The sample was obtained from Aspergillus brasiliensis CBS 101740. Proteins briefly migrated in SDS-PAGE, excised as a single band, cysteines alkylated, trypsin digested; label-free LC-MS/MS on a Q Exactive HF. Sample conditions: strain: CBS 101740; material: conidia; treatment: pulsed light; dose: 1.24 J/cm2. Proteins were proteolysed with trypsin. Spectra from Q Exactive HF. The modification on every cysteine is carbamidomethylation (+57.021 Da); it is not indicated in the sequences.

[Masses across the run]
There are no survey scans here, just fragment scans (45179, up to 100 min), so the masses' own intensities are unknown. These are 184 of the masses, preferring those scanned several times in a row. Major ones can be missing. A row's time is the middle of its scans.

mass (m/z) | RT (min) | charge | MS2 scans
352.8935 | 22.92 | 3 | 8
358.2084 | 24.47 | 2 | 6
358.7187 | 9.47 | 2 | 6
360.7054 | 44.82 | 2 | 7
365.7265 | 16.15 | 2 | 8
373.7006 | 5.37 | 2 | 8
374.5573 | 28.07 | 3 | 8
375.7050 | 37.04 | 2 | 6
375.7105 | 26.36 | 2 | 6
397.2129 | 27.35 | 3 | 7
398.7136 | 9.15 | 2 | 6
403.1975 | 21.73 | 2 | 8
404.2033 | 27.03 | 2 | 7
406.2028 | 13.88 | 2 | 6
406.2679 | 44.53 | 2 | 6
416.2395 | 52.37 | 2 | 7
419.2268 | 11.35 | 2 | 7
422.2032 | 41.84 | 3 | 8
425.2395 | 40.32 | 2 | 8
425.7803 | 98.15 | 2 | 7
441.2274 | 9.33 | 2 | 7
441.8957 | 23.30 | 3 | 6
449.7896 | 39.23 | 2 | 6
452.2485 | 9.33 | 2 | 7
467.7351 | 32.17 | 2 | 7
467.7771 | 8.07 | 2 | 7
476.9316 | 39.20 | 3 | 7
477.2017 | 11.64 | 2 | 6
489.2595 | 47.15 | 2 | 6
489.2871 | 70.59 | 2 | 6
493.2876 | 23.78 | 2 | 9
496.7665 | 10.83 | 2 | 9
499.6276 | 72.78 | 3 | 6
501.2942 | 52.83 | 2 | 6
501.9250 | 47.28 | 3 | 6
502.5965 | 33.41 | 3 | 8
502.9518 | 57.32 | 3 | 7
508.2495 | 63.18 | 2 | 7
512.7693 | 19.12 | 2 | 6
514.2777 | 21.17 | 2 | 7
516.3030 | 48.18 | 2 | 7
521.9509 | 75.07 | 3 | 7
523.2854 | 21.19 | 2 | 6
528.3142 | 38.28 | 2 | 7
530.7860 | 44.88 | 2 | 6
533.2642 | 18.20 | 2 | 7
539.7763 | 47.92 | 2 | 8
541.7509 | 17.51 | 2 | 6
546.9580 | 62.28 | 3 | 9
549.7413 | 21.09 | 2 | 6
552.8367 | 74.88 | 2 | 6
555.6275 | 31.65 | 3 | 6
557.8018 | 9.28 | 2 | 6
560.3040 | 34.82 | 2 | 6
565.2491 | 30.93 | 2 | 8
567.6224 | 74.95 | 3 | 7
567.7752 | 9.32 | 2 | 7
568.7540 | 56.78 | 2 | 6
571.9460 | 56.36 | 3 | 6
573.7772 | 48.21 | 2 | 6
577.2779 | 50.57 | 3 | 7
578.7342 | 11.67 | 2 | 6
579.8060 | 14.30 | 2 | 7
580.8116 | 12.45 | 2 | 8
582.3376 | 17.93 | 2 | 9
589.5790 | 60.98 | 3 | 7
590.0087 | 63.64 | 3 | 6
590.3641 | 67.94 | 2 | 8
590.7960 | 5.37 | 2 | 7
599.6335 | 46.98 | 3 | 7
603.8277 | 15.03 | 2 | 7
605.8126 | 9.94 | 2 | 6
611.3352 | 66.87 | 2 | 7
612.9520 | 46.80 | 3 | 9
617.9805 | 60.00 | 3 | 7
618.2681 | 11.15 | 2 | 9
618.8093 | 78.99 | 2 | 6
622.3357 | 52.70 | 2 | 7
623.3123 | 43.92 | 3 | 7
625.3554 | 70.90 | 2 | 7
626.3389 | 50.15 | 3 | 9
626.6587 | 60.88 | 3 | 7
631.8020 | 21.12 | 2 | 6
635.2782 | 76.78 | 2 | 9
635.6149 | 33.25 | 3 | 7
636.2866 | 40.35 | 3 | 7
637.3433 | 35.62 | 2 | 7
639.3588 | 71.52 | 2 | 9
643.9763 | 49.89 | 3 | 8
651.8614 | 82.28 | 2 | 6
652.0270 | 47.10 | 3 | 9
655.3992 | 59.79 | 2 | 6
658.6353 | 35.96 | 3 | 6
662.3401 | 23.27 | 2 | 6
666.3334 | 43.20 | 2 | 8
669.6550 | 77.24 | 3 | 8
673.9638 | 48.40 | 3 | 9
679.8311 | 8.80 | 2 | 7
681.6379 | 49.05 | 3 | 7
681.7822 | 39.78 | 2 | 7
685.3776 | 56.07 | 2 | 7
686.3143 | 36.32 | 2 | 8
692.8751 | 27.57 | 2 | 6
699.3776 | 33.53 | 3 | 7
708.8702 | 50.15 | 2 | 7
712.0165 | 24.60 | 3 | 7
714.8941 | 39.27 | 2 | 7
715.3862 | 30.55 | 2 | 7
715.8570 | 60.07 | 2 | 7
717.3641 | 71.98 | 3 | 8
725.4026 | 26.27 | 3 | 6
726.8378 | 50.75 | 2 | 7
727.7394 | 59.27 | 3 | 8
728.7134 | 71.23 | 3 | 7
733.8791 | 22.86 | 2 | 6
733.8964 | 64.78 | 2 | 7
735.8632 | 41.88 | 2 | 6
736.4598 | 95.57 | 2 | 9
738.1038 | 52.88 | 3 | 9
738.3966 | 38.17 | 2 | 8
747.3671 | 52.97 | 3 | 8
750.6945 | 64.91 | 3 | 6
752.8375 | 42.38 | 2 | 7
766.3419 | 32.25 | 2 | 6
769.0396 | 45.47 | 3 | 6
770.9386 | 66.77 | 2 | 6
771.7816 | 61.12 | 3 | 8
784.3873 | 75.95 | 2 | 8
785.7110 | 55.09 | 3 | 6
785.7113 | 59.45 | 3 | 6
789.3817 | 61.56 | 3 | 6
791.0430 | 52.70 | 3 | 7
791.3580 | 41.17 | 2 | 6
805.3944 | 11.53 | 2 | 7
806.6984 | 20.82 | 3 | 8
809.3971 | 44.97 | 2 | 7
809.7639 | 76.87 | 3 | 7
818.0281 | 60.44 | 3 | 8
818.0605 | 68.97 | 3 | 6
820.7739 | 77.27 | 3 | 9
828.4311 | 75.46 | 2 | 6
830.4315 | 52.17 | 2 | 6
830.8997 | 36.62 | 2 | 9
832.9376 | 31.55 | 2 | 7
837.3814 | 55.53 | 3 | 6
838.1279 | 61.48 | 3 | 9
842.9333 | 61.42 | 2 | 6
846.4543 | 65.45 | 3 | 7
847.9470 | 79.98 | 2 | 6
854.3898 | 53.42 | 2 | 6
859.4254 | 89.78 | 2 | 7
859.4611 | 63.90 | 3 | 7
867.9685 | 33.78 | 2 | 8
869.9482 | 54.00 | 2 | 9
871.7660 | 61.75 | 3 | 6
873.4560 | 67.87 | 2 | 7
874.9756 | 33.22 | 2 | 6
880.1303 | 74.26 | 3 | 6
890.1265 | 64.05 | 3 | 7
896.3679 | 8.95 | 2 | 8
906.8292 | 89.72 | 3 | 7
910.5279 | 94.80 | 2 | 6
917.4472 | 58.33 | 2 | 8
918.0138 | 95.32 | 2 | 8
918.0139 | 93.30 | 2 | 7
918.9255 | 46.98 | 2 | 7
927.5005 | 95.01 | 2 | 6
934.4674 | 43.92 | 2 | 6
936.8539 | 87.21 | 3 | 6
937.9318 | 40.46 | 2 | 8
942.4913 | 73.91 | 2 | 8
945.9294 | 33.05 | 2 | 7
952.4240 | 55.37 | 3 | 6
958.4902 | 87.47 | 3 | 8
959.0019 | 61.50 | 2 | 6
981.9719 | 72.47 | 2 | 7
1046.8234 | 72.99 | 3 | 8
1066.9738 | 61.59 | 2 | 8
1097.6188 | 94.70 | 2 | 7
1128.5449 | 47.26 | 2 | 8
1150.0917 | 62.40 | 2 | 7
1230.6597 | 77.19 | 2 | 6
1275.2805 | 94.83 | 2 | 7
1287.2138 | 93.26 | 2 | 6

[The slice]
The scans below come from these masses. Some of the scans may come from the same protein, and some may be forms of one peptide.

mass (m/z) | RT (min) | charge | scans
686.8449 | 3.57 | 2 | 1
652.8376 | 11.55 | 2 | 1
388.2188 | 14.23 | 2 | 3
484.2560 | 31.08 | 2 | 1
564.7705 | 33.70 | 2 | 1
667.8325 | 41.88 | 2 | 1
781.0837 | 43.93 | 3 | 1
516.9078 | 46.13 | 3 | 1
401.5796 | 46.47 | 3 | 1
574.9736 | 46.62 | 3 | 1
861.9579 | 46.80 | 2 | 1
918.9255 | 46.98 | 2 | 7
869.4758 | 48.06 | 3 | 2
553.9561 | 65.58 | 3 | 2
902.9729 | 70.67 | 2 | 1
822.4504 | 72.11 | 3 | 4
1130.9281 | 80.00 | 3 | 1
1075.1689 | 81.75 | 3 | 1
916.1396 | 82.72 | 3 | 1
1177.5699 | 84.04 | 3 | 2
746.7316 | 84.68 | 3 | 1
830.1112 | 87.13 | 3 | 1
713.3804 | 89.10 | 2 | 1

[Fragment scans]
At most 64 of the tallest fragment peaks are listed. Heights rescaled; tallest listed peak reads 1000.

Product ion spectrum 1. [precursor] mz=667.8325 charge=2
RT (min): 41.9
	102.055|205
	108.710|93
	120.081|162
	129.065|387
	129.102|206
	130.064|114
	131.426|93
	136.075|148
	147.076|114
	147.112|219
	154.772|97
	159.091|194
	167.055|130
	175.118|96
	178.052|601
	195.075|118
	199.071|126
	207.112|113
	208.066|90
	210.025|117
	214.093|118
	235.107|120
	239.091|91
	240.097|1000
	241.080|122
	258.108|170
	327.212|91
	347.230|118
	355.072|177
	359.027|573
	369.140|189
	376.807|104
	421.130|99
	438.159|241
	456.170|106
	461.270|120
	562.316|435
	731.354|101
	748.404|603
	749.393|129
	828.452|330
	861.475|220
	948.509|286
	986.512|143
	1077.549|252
Ranked matches:
  EQESLWTNTVK | 99%
Peaks accounted for:
- b2-H2O, 240.097
- y6, 748.404
- y5, 562.316
- y8, 948.509
- y9, 1077.549
- y7, 861.475
- y1, 147.112
- y1-H2O, 129.102
- a1, 102.055
- W immonium, 159.091
- b3-H2O, 369.140
- b2, 258.108
- b2-NH3, 241.080
- y4, 461.270
- y3, 347.230
- b4-H2O, 456.170

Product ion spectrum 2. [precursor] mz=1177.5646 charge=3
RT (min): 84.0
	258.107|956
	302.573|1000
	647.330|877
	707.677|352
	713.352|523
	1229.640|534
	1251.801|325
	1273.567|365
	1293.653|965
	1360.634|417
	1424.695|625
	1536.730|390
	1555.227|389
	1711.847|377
Ranked matches:
  GAEVTGFSN[Deamidated]LEEDQVQLSSIMPFM[Oxidation]LEDELKR as its M+1 isotope | 35%
  GAEVTGFSNLEEDQ[Deamidated]VQLSSIMPFM[Oxidation]LEDELKR as its M+1 isotope | 10%
  GAEVTGFSNLEEDQVQ[Deamidated]LSSIMPFM[Oxidation]LEDELKR as its M+1 isotope | 10%
  other | 45%
Fragments explained for the first candidate:
- y10, 1293.653
- b3, 258.107
- y10^2, 647.330
- y11, 1424.695
- y26^2, 1536.730
- y14, 1711.847

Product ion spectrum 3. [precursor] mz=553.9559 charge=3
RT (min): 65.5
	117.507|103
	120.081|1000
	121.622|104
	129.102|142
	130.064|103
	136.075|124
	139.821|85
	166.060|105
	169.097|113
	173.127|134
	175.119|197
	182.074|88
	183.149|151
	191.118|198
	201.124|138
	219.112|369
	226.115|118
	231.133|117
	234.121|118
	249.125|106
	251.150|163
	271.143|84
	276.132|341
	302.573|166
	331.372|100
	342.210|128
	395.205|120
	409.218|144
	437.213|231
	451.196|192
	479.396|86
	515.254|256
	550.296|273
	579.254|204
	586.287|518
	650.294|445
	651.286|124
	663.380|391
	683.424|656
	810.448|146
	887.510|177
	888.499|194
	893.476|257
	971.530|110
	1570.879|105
Ranked matches:
  ADLHLLFTVAQEM[Oxidation]R | 99%
Peaks accounted for:
- F immonium, 120.081
- y5, 650.294
- b6, 663.380
- b4^2, 219.112
- b5, 550.296
- y4-CH4SO, 515.254
- b4, 437.213
- y4, 579.254
- y1, 175.119
- y3, 451.196
- internal LH, 251.150
- b7, 810.448
- a4, 409.218
- internal TV, 201.124
- internal TV-CO, 173.127
- internal FT, 249.125

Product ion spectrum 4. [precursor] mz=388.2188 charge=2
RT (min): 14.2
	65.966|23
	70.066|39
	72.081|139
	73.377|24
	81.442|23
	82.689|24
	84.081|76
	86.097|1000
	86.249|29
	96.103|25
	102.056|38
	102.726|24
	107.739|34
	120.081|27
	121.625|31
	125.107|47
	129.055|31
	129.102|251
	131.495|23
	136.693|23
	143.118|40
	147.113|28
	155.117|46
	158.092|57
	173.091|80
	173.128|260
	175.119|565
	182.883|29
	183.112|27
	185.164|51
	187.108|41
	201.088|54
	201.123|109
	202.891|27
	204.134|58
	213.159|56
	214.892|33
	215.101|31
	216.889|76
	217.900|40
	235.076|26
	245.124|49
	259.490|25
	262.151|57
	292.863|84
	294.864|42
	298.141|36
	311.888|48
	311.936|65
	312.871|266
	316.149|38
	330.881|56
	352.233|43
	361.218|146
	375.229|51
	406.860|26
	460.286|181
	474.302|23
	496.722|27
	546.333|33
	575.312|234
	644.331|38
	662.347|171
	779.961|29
Ranked matches:
  LSDVVSR | 99%
Peaks accounted for:
- L/I immonium, 86.097
- y1, 175.119
- a2, 173.128
- y5, 575.312
- y4, 460.286
- y6, 662.347
- y3, 361.218
- V immonium, 72.081
- b2, 201.123
- y1-NH3, 158.092
- y2, 262.151
- y2-NH3, 245.124
- internal VS, 187.108
- y6-H2O, 644.331
- b3, 316.149
- b3-H2O, 298.141
- internal DV, 215.101
- b2-H2O, 183.112

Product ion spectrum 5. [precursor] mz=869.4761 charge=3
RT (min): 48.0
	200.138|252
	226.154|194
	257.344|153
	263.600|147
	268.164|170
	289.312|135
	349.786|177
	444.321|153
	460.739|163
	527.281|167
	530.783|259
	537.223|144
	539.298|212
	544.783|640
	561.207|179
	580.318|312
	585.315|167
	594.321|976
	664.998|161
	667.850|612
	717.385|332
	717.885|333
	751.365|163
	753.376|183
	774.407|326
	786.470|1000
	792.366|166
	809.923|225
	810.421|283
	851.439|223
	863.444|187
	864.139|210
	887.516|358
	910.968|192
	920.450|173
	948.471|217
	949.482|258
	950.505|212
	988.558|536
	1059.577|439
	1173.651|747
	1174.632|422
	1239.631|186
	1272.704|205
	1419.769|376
Ranked matches:
  KPVAAVCHGPAVFVNATTPSGTALLK | 90%
Peaks accounted for:
- y8, 786.470
- b12^2, 594.321
- y12, 1173.651
- b11^2, 544.783
- b13^2, 667.850
- y10, 988.558
- y14, 1419.769
- y9, 887.516
- b14^2 iso1, 717.885
- b14^2, 717.385
- b15^2, 774.407
- b16^2 iso1, 810.421
- b16^2, 809.923
- b17-H2O^2, 851.439
- b19-H2O^2, 950.505
- y13, 1272.704
- b2, 226.154
- b18^2, 910.968
- b8, 863.444
- internal PVA, 268.164
- b12-H2O^2, 585.315
- internal PSGTAL, 527.281
- b9^2, 460.739
- y4, 444.321

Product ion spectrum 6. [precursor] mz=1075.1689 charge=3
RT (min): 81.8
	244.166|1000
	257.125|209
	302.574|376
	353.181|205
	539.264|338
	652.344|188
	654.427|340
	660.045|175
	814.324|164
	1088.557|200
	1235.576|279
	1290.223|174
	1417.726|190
Ranked matches:
  QQIWLDLPEEEEDQSFM[Oxidation]DSLNNTSIPK as its M+1 isotope | 60%
  other | 40%
Peaks accounted for:
- y2, 244.166
- b4-NH3, 539.264
- y11, 1235.576
- b2, 257.125
- b3-NH3, 353.181
- y10, 1088.557
- b5-NH3, 652.344

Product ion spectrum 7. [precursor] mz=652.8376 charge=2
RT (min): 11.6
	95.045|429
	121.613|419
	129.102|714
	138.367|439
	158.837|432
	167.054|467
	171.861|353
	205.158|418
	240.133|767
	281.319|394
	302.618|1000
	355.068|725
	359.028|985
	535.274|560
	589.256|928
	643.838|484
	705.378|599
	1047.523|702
Ranked matches:
  EKVQDGLTGETK | 90%
Peaks accounted for:
- b2-H2O, 240.133
- y1-H2O, 129.102
- y10, 1047.523
- y7, 705.378
- y5, 535.274
- parent-H2O^2, 643.838

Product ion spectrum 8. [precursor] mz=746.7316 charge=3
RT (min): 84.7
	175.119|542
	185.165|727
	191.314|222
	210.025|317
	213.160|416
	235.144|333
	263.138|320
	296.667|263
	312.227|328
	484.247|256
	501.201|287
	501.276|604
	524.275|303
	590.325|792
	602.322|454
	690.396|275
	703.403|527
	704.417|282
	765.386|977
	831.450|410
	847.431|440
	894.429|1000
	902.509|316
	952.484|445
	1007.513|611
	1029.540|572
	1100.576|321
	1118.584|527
Ranked matches:
  APHEAIDLISALLEYTPTQR | 99%
Peaks accounted for:
- y7, 894.429
- y6, 765.386
- y8, 1007.513
- y4, 501.276
- b10-H2O, 1029.540
- y1, 175.119
- b11, 1118.584
- y5, 602.322
- b8, 847.431
- b11-H2O, 1100.576
- b10^2, 524.275
- y4-NH3, 484.247

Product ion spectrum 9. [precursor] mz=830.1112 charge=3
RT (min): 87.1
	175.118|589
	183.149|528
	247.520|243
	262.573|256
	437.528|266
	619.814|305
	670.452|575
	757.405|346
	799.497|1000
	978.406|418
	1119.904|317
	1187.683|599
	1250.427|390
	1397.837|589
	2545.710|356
Ranked matches:
  AELEDEQYIPLSSTLEGLVILR | 90%
Peaks accounted for:
- y7, 799.497
- y11, 1187.683
- y13, 1397.837
- y1, 175.118
- y6, 670.452
- b8, 978.406

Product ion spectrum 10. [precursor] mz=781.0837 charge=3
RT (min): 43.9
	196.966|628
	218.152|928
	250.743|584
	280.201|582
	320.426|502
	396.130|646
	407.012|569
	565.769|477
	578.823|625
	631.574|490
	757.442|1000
Ranked matches:
  VATVTNHFGAWPSSKPIITDAK as its M+1 isotope | 60%
  other | 40%
Peaks accounted for:
- y7, 757.442
- y2, 218.152
- y11^2, 578.823

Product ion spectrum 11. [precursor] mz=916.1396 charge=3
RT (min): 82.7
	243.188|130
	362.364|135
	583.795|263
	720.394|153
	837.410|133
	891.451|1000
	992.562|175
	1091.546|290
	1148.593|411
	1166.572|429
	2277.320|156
Ranked matches:
  ALWEHLSTIDVFSVGSIPYQVAGEK | 60%
  other | 40%
Peaks accounted for:
- y8, 891.451
- b10, 1166.572
- y11, 1148.593
- y10, 1091.546
- b10^2, 583.795
- b7, 837.410

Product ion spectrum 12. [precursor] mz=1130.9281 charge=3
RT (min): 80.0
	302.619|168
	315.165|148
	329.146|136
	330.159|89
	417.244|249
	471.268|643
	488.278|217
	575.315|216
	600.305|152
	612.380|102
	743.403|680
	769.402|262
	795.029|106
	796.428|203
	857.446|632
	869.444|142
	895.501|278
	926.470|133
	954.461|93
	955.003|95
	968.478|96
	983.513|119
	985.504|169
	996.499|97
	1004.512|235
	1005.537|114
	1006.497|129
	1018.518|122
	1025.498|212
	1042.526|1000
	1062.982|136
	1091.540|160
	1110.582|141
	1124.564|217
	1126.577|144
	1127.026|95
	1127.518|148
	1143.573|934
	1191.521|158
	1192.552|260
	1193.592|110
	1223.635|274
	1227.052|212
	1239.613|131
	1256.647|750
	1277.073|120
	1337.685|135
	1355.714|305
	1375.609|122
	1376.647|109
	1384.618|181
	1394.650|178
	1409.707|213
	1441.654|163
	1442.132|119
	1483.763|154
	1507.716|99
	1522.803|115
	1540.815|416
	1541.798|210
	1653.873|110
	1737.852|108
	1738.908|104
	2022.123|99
Ranked matches:
  AEQPWGEKVVVSQVAELGGAVITGQNPASAGGVGK | 99%
Peaks accounted for:
- y12, 1042.526
- y13, 1143.573
- y14, 1256.647
- y9, 743.403
- y10, 857.446
- y18, 1540.815
- y15, 1355.714
- b11, 1223.635
- b14^2, 769.402
- y5, 417.244
- y6, 488.278
- b10, 1124.564
- y7, 575.315
- b9, 1025.498
- y11, 985.504
- y17, 1483.763
- y8-NH3^2, 315.165
- b16^2, 869.444
- b3, 329.146
- y14-NH3, 1239.613
- b20^2, 1018.518
- y18-H2O, 1522.803
- y19, 1653.873
- b16, 1737.852
- y11-NH3, 968.478

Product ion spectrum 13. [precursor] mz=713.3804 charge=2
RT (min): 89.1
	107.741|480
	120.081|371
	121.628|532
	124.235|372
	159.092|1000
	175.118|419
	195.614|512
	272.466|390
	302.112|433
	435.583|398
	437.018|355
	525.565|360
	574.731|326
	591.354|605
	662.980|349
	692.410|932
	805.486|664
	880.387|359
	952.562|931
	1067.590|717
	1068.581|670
Ranked matches:
  ATWDFLTFVLGR | 99%
Peaks accounted for:
- W immonium, 159.092
- y6, 692.410
- y8, 952.562
- y9, 1067.590
- y7, 805.486
- y5, 591.354
- internal WD, 302.112
- y1, 175.118
- F immonium, 120.081

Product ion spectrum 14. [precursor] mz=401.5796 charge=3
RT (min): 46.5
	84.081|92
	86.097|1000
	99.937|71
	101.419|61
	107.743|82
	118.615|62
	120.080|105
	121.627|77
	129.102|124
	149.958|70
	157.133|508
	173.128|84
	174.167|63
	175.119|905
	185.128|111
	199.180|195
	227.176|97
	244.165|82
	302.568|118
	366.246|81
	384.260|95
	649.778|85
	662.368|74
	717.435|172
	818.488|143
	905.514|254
Ranked matches:
  ALISTGFRLPK | 99%
Peaks accounted for:
- L/I immonium, 86.097
- a2, 157.133
- y8, 905.514
- internal LI-CO, 199.180
- y6, 717.435
- y7, 818.488
- y1-H2O, 129.102
- b2, 185.128
- F immonium, 120.080
- internal LI, 227.176
- K-NH3 immonium, 84.081
- y2, 244.165

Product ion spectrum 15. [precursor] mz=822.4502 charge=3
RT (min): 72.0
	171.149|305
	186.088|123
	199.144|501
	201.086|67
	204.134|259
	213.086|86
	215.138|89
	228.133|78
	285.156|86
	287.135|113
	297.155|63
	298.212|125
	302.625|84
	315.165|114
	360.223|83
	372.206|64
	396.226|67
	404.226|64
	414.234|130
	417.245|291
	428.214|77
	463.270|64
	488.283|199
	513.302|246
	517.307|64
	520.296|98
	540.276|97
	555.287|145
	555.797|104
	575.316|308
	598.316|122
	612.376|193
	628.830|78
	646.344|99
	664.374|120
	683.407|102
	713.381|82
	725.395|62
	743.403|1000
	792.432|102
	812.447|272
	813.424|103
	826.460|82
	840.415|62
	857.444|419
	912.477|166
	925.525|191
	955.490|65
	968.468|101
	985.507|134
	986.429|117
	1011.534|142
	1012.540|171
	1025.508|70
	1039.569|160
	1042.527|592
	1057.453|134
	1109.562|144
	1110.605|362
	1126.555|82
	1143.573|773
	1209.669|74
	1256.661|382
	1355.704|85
Compared with scan 12, the neutral mass is about 925.43 Da lighter. The peaks in common include that scan's y7, y9, y10, y11, y12, y13, y14 and y15.
Ranked matches:
  VVVSQVAELGGAVITGQNPASAGGVGK | 99%
Peaks accounted for:
- y9, 743.403
- y13, 1143.573
- y12, 1042.527
- b2, 199.144
- y10, 857.444
- y14, 1256.661
- b12, 1110.605
- y7, 575.316
- a2, 171.149
- y5, 417.245
- b8, 812.447
- y2, 204.134
- b5, 513.302
- y6, 488.283
- b6, 612.376
- b9, 925.525
- b11, 1039.569
- y11, 985.507
- internal VVSQ, 414.234
- b3, 298.212
- internal GQ, 186.088
- y8-NH3^2, 315.165
- internal TGQ, 287.135
- b7, 683.407
- y11-NH3, 968.468
- y8, 646.344
- internal IT, 215.138
- internal GGAV, 285.156
- y15, 1355.704
- y4, 360.223
- y13-NH3, 1126.555
- internal QV, 228.133
- y14^2, 628.830
- internal QVAE, 428.214
- b13, 1209.669
- y12-NH3, 1025.508
- internal AE, 201.086
- y9^2, 372.206
- y9-H2O, 725.395
- y10-NH3, 840.415

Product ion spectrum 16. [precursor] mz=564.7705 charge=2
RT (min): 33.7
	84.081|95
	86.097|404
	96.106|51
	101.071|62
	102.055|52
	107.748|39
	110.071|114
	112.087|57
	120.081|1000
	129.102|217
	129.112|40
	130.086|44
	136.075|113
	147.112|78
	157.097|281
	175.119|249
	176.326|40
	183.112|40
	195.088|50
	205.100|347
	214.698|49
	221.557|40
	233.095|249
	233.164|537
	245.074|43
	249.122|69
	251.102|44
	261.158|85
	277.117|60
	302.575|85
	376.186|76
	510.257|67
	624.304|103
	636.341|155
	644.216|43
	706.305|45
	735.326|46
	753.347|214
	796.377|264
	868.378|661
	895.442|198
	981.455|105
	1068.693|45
Ranked matches:
  FLDENTYAR | 99%
Peaks accounted for:
- F immonium, 120.081
- y7, 868.378
- a2, 233.164
- L/I immonium, 86.097
- y1, 175.119
- y6, 753.347
- Y immonium, 136.075
- y8, 981.455
- y5, 624.304
- b2, 261.158
- b3, 376.186
- y4, 510.257
- R-NH3 immonium, 112.087
- E immonium, 102.055
- y6-H2O, 735.326
- internal DE, 245.074
- R immonium, 129.112

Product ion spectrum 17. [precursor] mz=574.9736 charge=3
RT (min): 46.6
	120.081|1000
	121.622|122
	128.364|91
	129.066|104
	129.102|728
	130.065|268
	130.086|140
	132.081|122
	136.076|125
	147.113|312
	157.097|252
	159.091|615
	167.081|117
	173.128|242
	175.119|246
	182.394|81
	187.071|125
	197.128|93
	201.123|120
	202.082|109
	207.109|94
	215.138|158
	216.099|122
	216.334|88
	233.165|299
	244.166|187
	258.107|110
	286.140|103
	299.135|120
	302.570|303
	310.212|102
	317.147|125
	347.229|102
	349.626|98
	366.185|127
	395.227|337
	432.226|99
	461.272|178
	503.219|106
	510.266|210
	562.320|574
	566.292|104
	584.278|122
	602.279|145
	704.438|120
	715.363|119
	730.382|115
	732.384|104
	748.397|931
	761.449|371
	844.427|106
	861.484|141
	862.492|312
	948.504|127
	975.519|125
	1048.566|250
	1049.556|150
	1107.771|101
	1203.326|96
Against scan 1, the neutral mass is about 388.25 Da heavier. Recurring here: that scan's y1, y3, y4, y5, y6 and y7.
Ranked matches:
  FLKEQESLWTNTVK | 99%
Peaks accounted for:
- F immonium, 120.081
- y6, 748.397
- y1-H2O, 129.102
- W immonium, 159.091
- y5, 562.320
- y1, 147.113
- a2, 233.165
- internal SL-CO, 173.128
- y4, 461.272
- y7, 861.484
- y1-NH3, 130.086
- b8, 975.519
- internal TNT, 317.147
- internal TN, 216.099
- internal SL, 201.123
- internal TNT-H2O, 299.135
- y6-H2O, 730.382
- internal EQ, 258.107
- b7-H2O, 844.427
- y3, 347.229
Apparently also in the isolation window: VGETGPLVFTK (2+, m/z 574.32): b2 157.097, b3 286.140, y3 395.227, y6 704.438, y10 1048.566

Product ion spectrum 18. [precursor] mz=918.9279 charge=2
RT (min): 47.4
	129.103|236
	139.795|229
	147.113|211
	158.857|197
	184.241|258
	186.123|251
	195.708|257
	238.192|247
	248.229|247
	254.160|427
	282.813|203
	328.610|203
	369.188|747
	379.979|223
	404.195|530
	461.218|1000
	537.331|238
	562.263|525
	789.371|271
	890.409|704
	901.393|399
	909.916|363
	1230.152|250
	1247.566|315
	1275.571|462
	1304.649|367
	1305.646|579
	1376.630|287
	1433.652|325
Ranked matches: not identified

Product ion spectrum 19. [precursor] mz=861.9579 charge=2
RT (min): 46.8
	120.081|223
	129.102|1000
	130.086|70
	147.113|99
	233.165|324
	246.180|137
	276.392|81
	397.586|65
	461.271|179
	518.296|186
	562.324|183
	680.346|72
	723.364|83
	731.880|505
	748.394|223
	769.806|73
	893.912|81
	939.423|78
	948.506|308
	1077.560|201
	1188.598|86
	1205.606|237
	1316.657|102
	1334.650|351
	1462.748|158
Same neutral mass as scan 17, in a different charge state and at about the same time. Shared peaks include scan 17's y1, y4, y5 and y6.
Ranked matches:
  FLKEQESLWTNTVK | 99%
Peaks accounted for:
- y1-H2O, 129.102
- y12^2, 731.880
- y11, 1334.650
- a2, 233.165
- y8, 948.506
- y10, 1205.606
- F immonium, 120.081
- y6, 748.394
- y9, 1077.560
- b4, 518.296
- y5, 562.324
- y4, 461.271
- y12, 1462.748
- y2, 246.180
- y11-H2O, 1316.657
- y1, 147.113
- y10-NH3, 1188.598
- y12-NH3^2, 723.364
- y1-NH3, 130.086

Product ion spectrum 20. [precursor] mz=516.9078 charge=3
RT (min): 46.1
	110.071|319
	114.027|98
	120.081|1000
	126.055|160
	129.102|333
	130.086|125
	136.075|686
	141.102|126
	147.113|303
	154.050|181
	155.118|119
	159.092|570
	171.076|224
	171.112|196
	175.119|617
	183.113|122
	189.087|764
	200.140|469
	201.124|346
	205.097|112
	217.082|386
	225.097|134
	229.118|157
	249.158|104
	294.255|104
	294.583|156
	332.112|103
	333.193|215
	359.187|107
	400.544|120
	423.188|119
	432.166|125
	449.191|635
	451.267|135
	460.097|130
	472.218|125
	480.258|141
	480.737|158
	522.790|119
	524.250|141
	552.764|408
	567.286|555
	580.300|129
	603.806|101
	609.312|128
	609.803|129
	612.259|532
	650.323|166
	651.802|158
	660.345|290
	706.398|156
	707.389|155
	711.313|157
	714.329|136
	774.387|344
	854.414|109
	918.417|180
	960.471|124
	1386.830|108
Ranked matches:
  SEDLGSWGHEYIR | 99%
Peaks accounted for:
- a2, 189.087
- Y immonium, 136.075
- y1, 175.119
- W immonium, 159.092
- y9^2, 552.764
- b2, 217.082
- y6, 774.387
- H immonium, 110.071
- y7^2, 480.737
- y8^2, 524.250
- y3, 451.267
- y10^2, 609.312
- y7-NH3^2, 472.218
- y7, 960.471
- y5^2, 359.187
- b3, 332.112

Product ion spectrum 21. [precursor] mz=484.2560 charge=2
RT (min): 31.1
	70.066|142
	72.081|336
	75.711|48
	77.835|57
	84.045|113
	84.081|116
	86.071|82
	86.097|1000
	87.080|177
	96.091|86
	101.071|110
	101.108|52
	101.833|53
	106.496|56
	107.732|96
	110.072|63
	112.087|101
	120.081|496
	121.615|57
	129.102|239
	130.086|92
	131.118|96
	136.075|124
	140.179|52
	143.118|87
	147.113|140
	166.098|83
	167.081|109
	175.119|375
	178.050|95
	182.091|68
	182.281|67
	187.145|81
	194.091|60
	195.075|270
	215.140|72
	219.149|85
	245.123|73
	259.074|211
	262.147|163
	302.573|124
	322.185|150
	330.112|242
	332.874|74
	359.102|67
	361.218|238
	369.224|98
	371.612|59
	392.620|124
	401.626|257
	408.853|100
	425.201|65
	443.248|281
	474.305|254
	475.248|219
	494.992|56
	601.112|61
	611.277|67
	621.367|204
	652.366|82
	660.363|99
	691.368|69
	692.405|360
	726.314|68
Ranked matches:
  QM[Oxidation]AFLVSR | 99%
Peaks accounted for:
- L/I immonium, 86.097
- F immonium, 120.081
- y1, 175.119
- y6, 692.405
- V immonium, 72.081
- y4, 474.305
- b3-NH3, 330.112
- y3, 361.218
- parent-H2O^2, 475.248
- b2-NH3, 259.074
- y5, 621.367
- y2, 262.147
- Q-NH3 immonium, 84.045
- a1, 101.071
- R-NH3 immonium, 112.087
- y2-NH3, 245.123

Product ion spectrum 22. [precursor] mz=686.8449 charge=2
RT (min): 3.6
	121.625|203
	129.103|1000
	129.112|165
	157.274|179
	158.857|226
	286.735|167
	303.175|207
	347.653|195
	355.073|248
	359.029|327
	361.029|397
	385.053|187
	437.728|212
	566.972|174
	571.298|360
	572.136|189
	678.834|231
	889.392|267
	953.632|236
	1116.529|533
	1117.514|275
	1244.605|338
Ranked matches:
  KQQVQEAEEQR | 90%
Peaks accounted for:
- y9, 1116.529
- y10, 1244.605
- y7, 889.392
- y2, 303.175
- R immonium, 129.112

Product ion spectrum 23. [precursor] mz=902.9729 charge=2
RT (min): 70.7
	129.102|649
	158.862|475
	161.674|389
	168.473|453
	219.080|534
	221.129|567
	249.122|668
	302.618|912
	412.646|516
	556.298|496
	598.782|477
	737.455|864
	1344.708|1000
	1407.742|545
Ranked matches:
  AM[Oxidation]IGAPFAEYPPVSIPK as its M+1 isotope | 60%
  other | 40%
Peaks accounted for:
- y12, 1344.708
- y7, 737.455
- y1-H2O, 129.102
- b2, 219.080

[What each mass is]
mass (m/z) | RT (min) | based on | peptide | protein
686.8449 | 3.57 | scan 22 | KQQVQEAEEQR | Uncharacterized protein (A0A1L9UPW9)
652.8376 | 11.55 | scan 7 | EKVQDGLTGETK | Protein kinase domain-containing protein (A0A1L9UC55)
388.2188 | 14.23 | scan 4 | LSDVVSR | D-lactate dehydratase (A0A1L9UKH0)
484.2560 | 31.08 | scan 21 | QM[Oxidation]AFLVSR | 26S proteasome regulatory subunit RPN1 (A0A1L9UFP5)
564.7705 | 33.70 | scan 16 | FLDENTYAR | 26S proteasome regulatory subunit RPN1 (A0A1L9UFP5)
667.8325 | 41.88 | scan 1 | EQESLWTNTVK | D-lactate dehydratase (A0A1L9UKH0)
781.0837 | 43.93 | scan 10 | VATVTNHFGAWPSSKPIITDAK as its M+1 isotope (uncertain) | Pyrimidine-specific carbamoyl phosphate synthase-aspartate carbamoyl transferase (A0A1L9UPP6), if the peptide is right
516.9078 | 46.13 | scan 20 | SEDLGSWGHEYIR | 26S proteasome regulatory subunit RPN1 (A0A1L9UFP5)
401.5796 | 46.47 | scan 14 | ALISTGFRLPK | Pyrimidine-specific carbamoyl phosphate synthase-aspartate carbamoyl transferase (A0A1L9UPP6)
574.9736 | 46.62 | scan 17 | FLKEQESLWTNTVK | D-lactate dehydratase (A0A1L9UKH0)
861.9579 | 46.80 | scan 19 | FLKEQESLWTNTVK | D-lactate dehydratase (A0A1L9UKH0)
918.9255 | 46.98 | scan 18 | not assigned | -
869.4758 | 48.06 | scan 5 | KPVAAVCHGPAVFVNATTPSGTALLK | D-lactate dehydratase (A0A1L9UKH0)
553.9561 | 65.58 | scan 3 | ADLHLLFTVAQEM[Oxidation]R | Pyrimidine-specific carbamoyl phosphate synthase-aspartate carbamoyl transferase (A0A1L9UPP6)
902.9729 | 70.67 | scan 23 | AM[Oxidation]IGAPFAEYPPVSIPK as its M+1 isotope (uncertain) | Pyrimidine-specific carbamoyl phosphate synthase-aspartate carbamoyl transferase (A0A1L9UPP6), if the peptide is right
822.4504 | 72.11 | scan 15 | VVVSQVAELGGAVITGQNPASAGGVGK | D-lactate dehydratase (A0A1L9UKH0)
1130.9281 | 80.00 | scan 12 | AEQPWGEKVVVSQVAELGGAVITGQNPASAGGVGK | D-lactate dehydratase (A0A1L9UKH0)
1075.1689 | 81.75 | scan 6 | QQIWLDLPEEEEDQSFM[Oxidation]DSLNNTSIPK as its M+1 isotope (uncertain) | 26S proteasome regulatory subunit RPN1 (A0A1L9UFP5), if the peptide is right
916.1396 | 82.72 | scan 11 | ALWEHLSTIDVFSVGSIPYQVAGEK (uncertain) | Pyrimidine-specific carbamoyl phosphate synthase-aspartate carbamoyl transferase (A0A1L9UPP6), if the peptide is right
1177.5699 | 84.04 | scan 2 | GAEVTGFSN[Deamidated]LEEDQVQLSSIMPFM[Oxidation]LEDELKR as its M+1 isotope (only a guess) | D-lactate dehydratase (A0A1L9UKH0), if the peptide is right
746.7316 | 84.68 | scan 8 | APHEAIDLISALLEYTPTQR | Protein kinase domain-containing protein (A0A1L9UC55)
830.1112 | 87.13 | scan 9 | AELEDEQYIPLSSTLEGLVILR | 26S proteasome regulatory subunit RPN1 (A0A1L9UFP5)
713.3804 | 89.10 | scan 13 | ATWDFLTFVLGR | PRISE-like Rossmann-fold domain-containing protein (A0A1L9UGQ6)

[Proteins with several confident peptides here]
- Scans 1, 4, 5, 12, 15, 17 and 19: 6 peptides of D-lactate dehydratase (ASPBRDRAFT_55425, A0A1L9UKH0). These scans cover residues 71-91, 128-153 and 192-226 of its 234 residues. Scan 2 may belong here too.
- Scans 3 and 14: 2 peptides of Pyrimidine-specific carbamoyl phosphate synthase-aspartate carbamoyl transferase (ASPBRDRAFT_28713, A0A1L9UPP6). These scans cover residues 1392-1402 and 1969-1982 of its 2259 residues. Scans 10, 11 and 23 may belong here too.
- Scans 7 and 8: 2 peptides of Protein kinase domain-containing protein (ASPBRDRAFT_198794, A0A1L9UC55). These scans cover residues 20-31 and 287-306 of its 394 residues.
- Scans 9, 16, 20 and 21: 4 peptides of 26S proteasome regulatory subunit RPN1 (ASPBRDRAFT_128498, A0A1L9UFP5). These scans cover residues 165-177, 236-244, 309-316 and 882-903 of its 914 residues. Scan 6 may belong here too.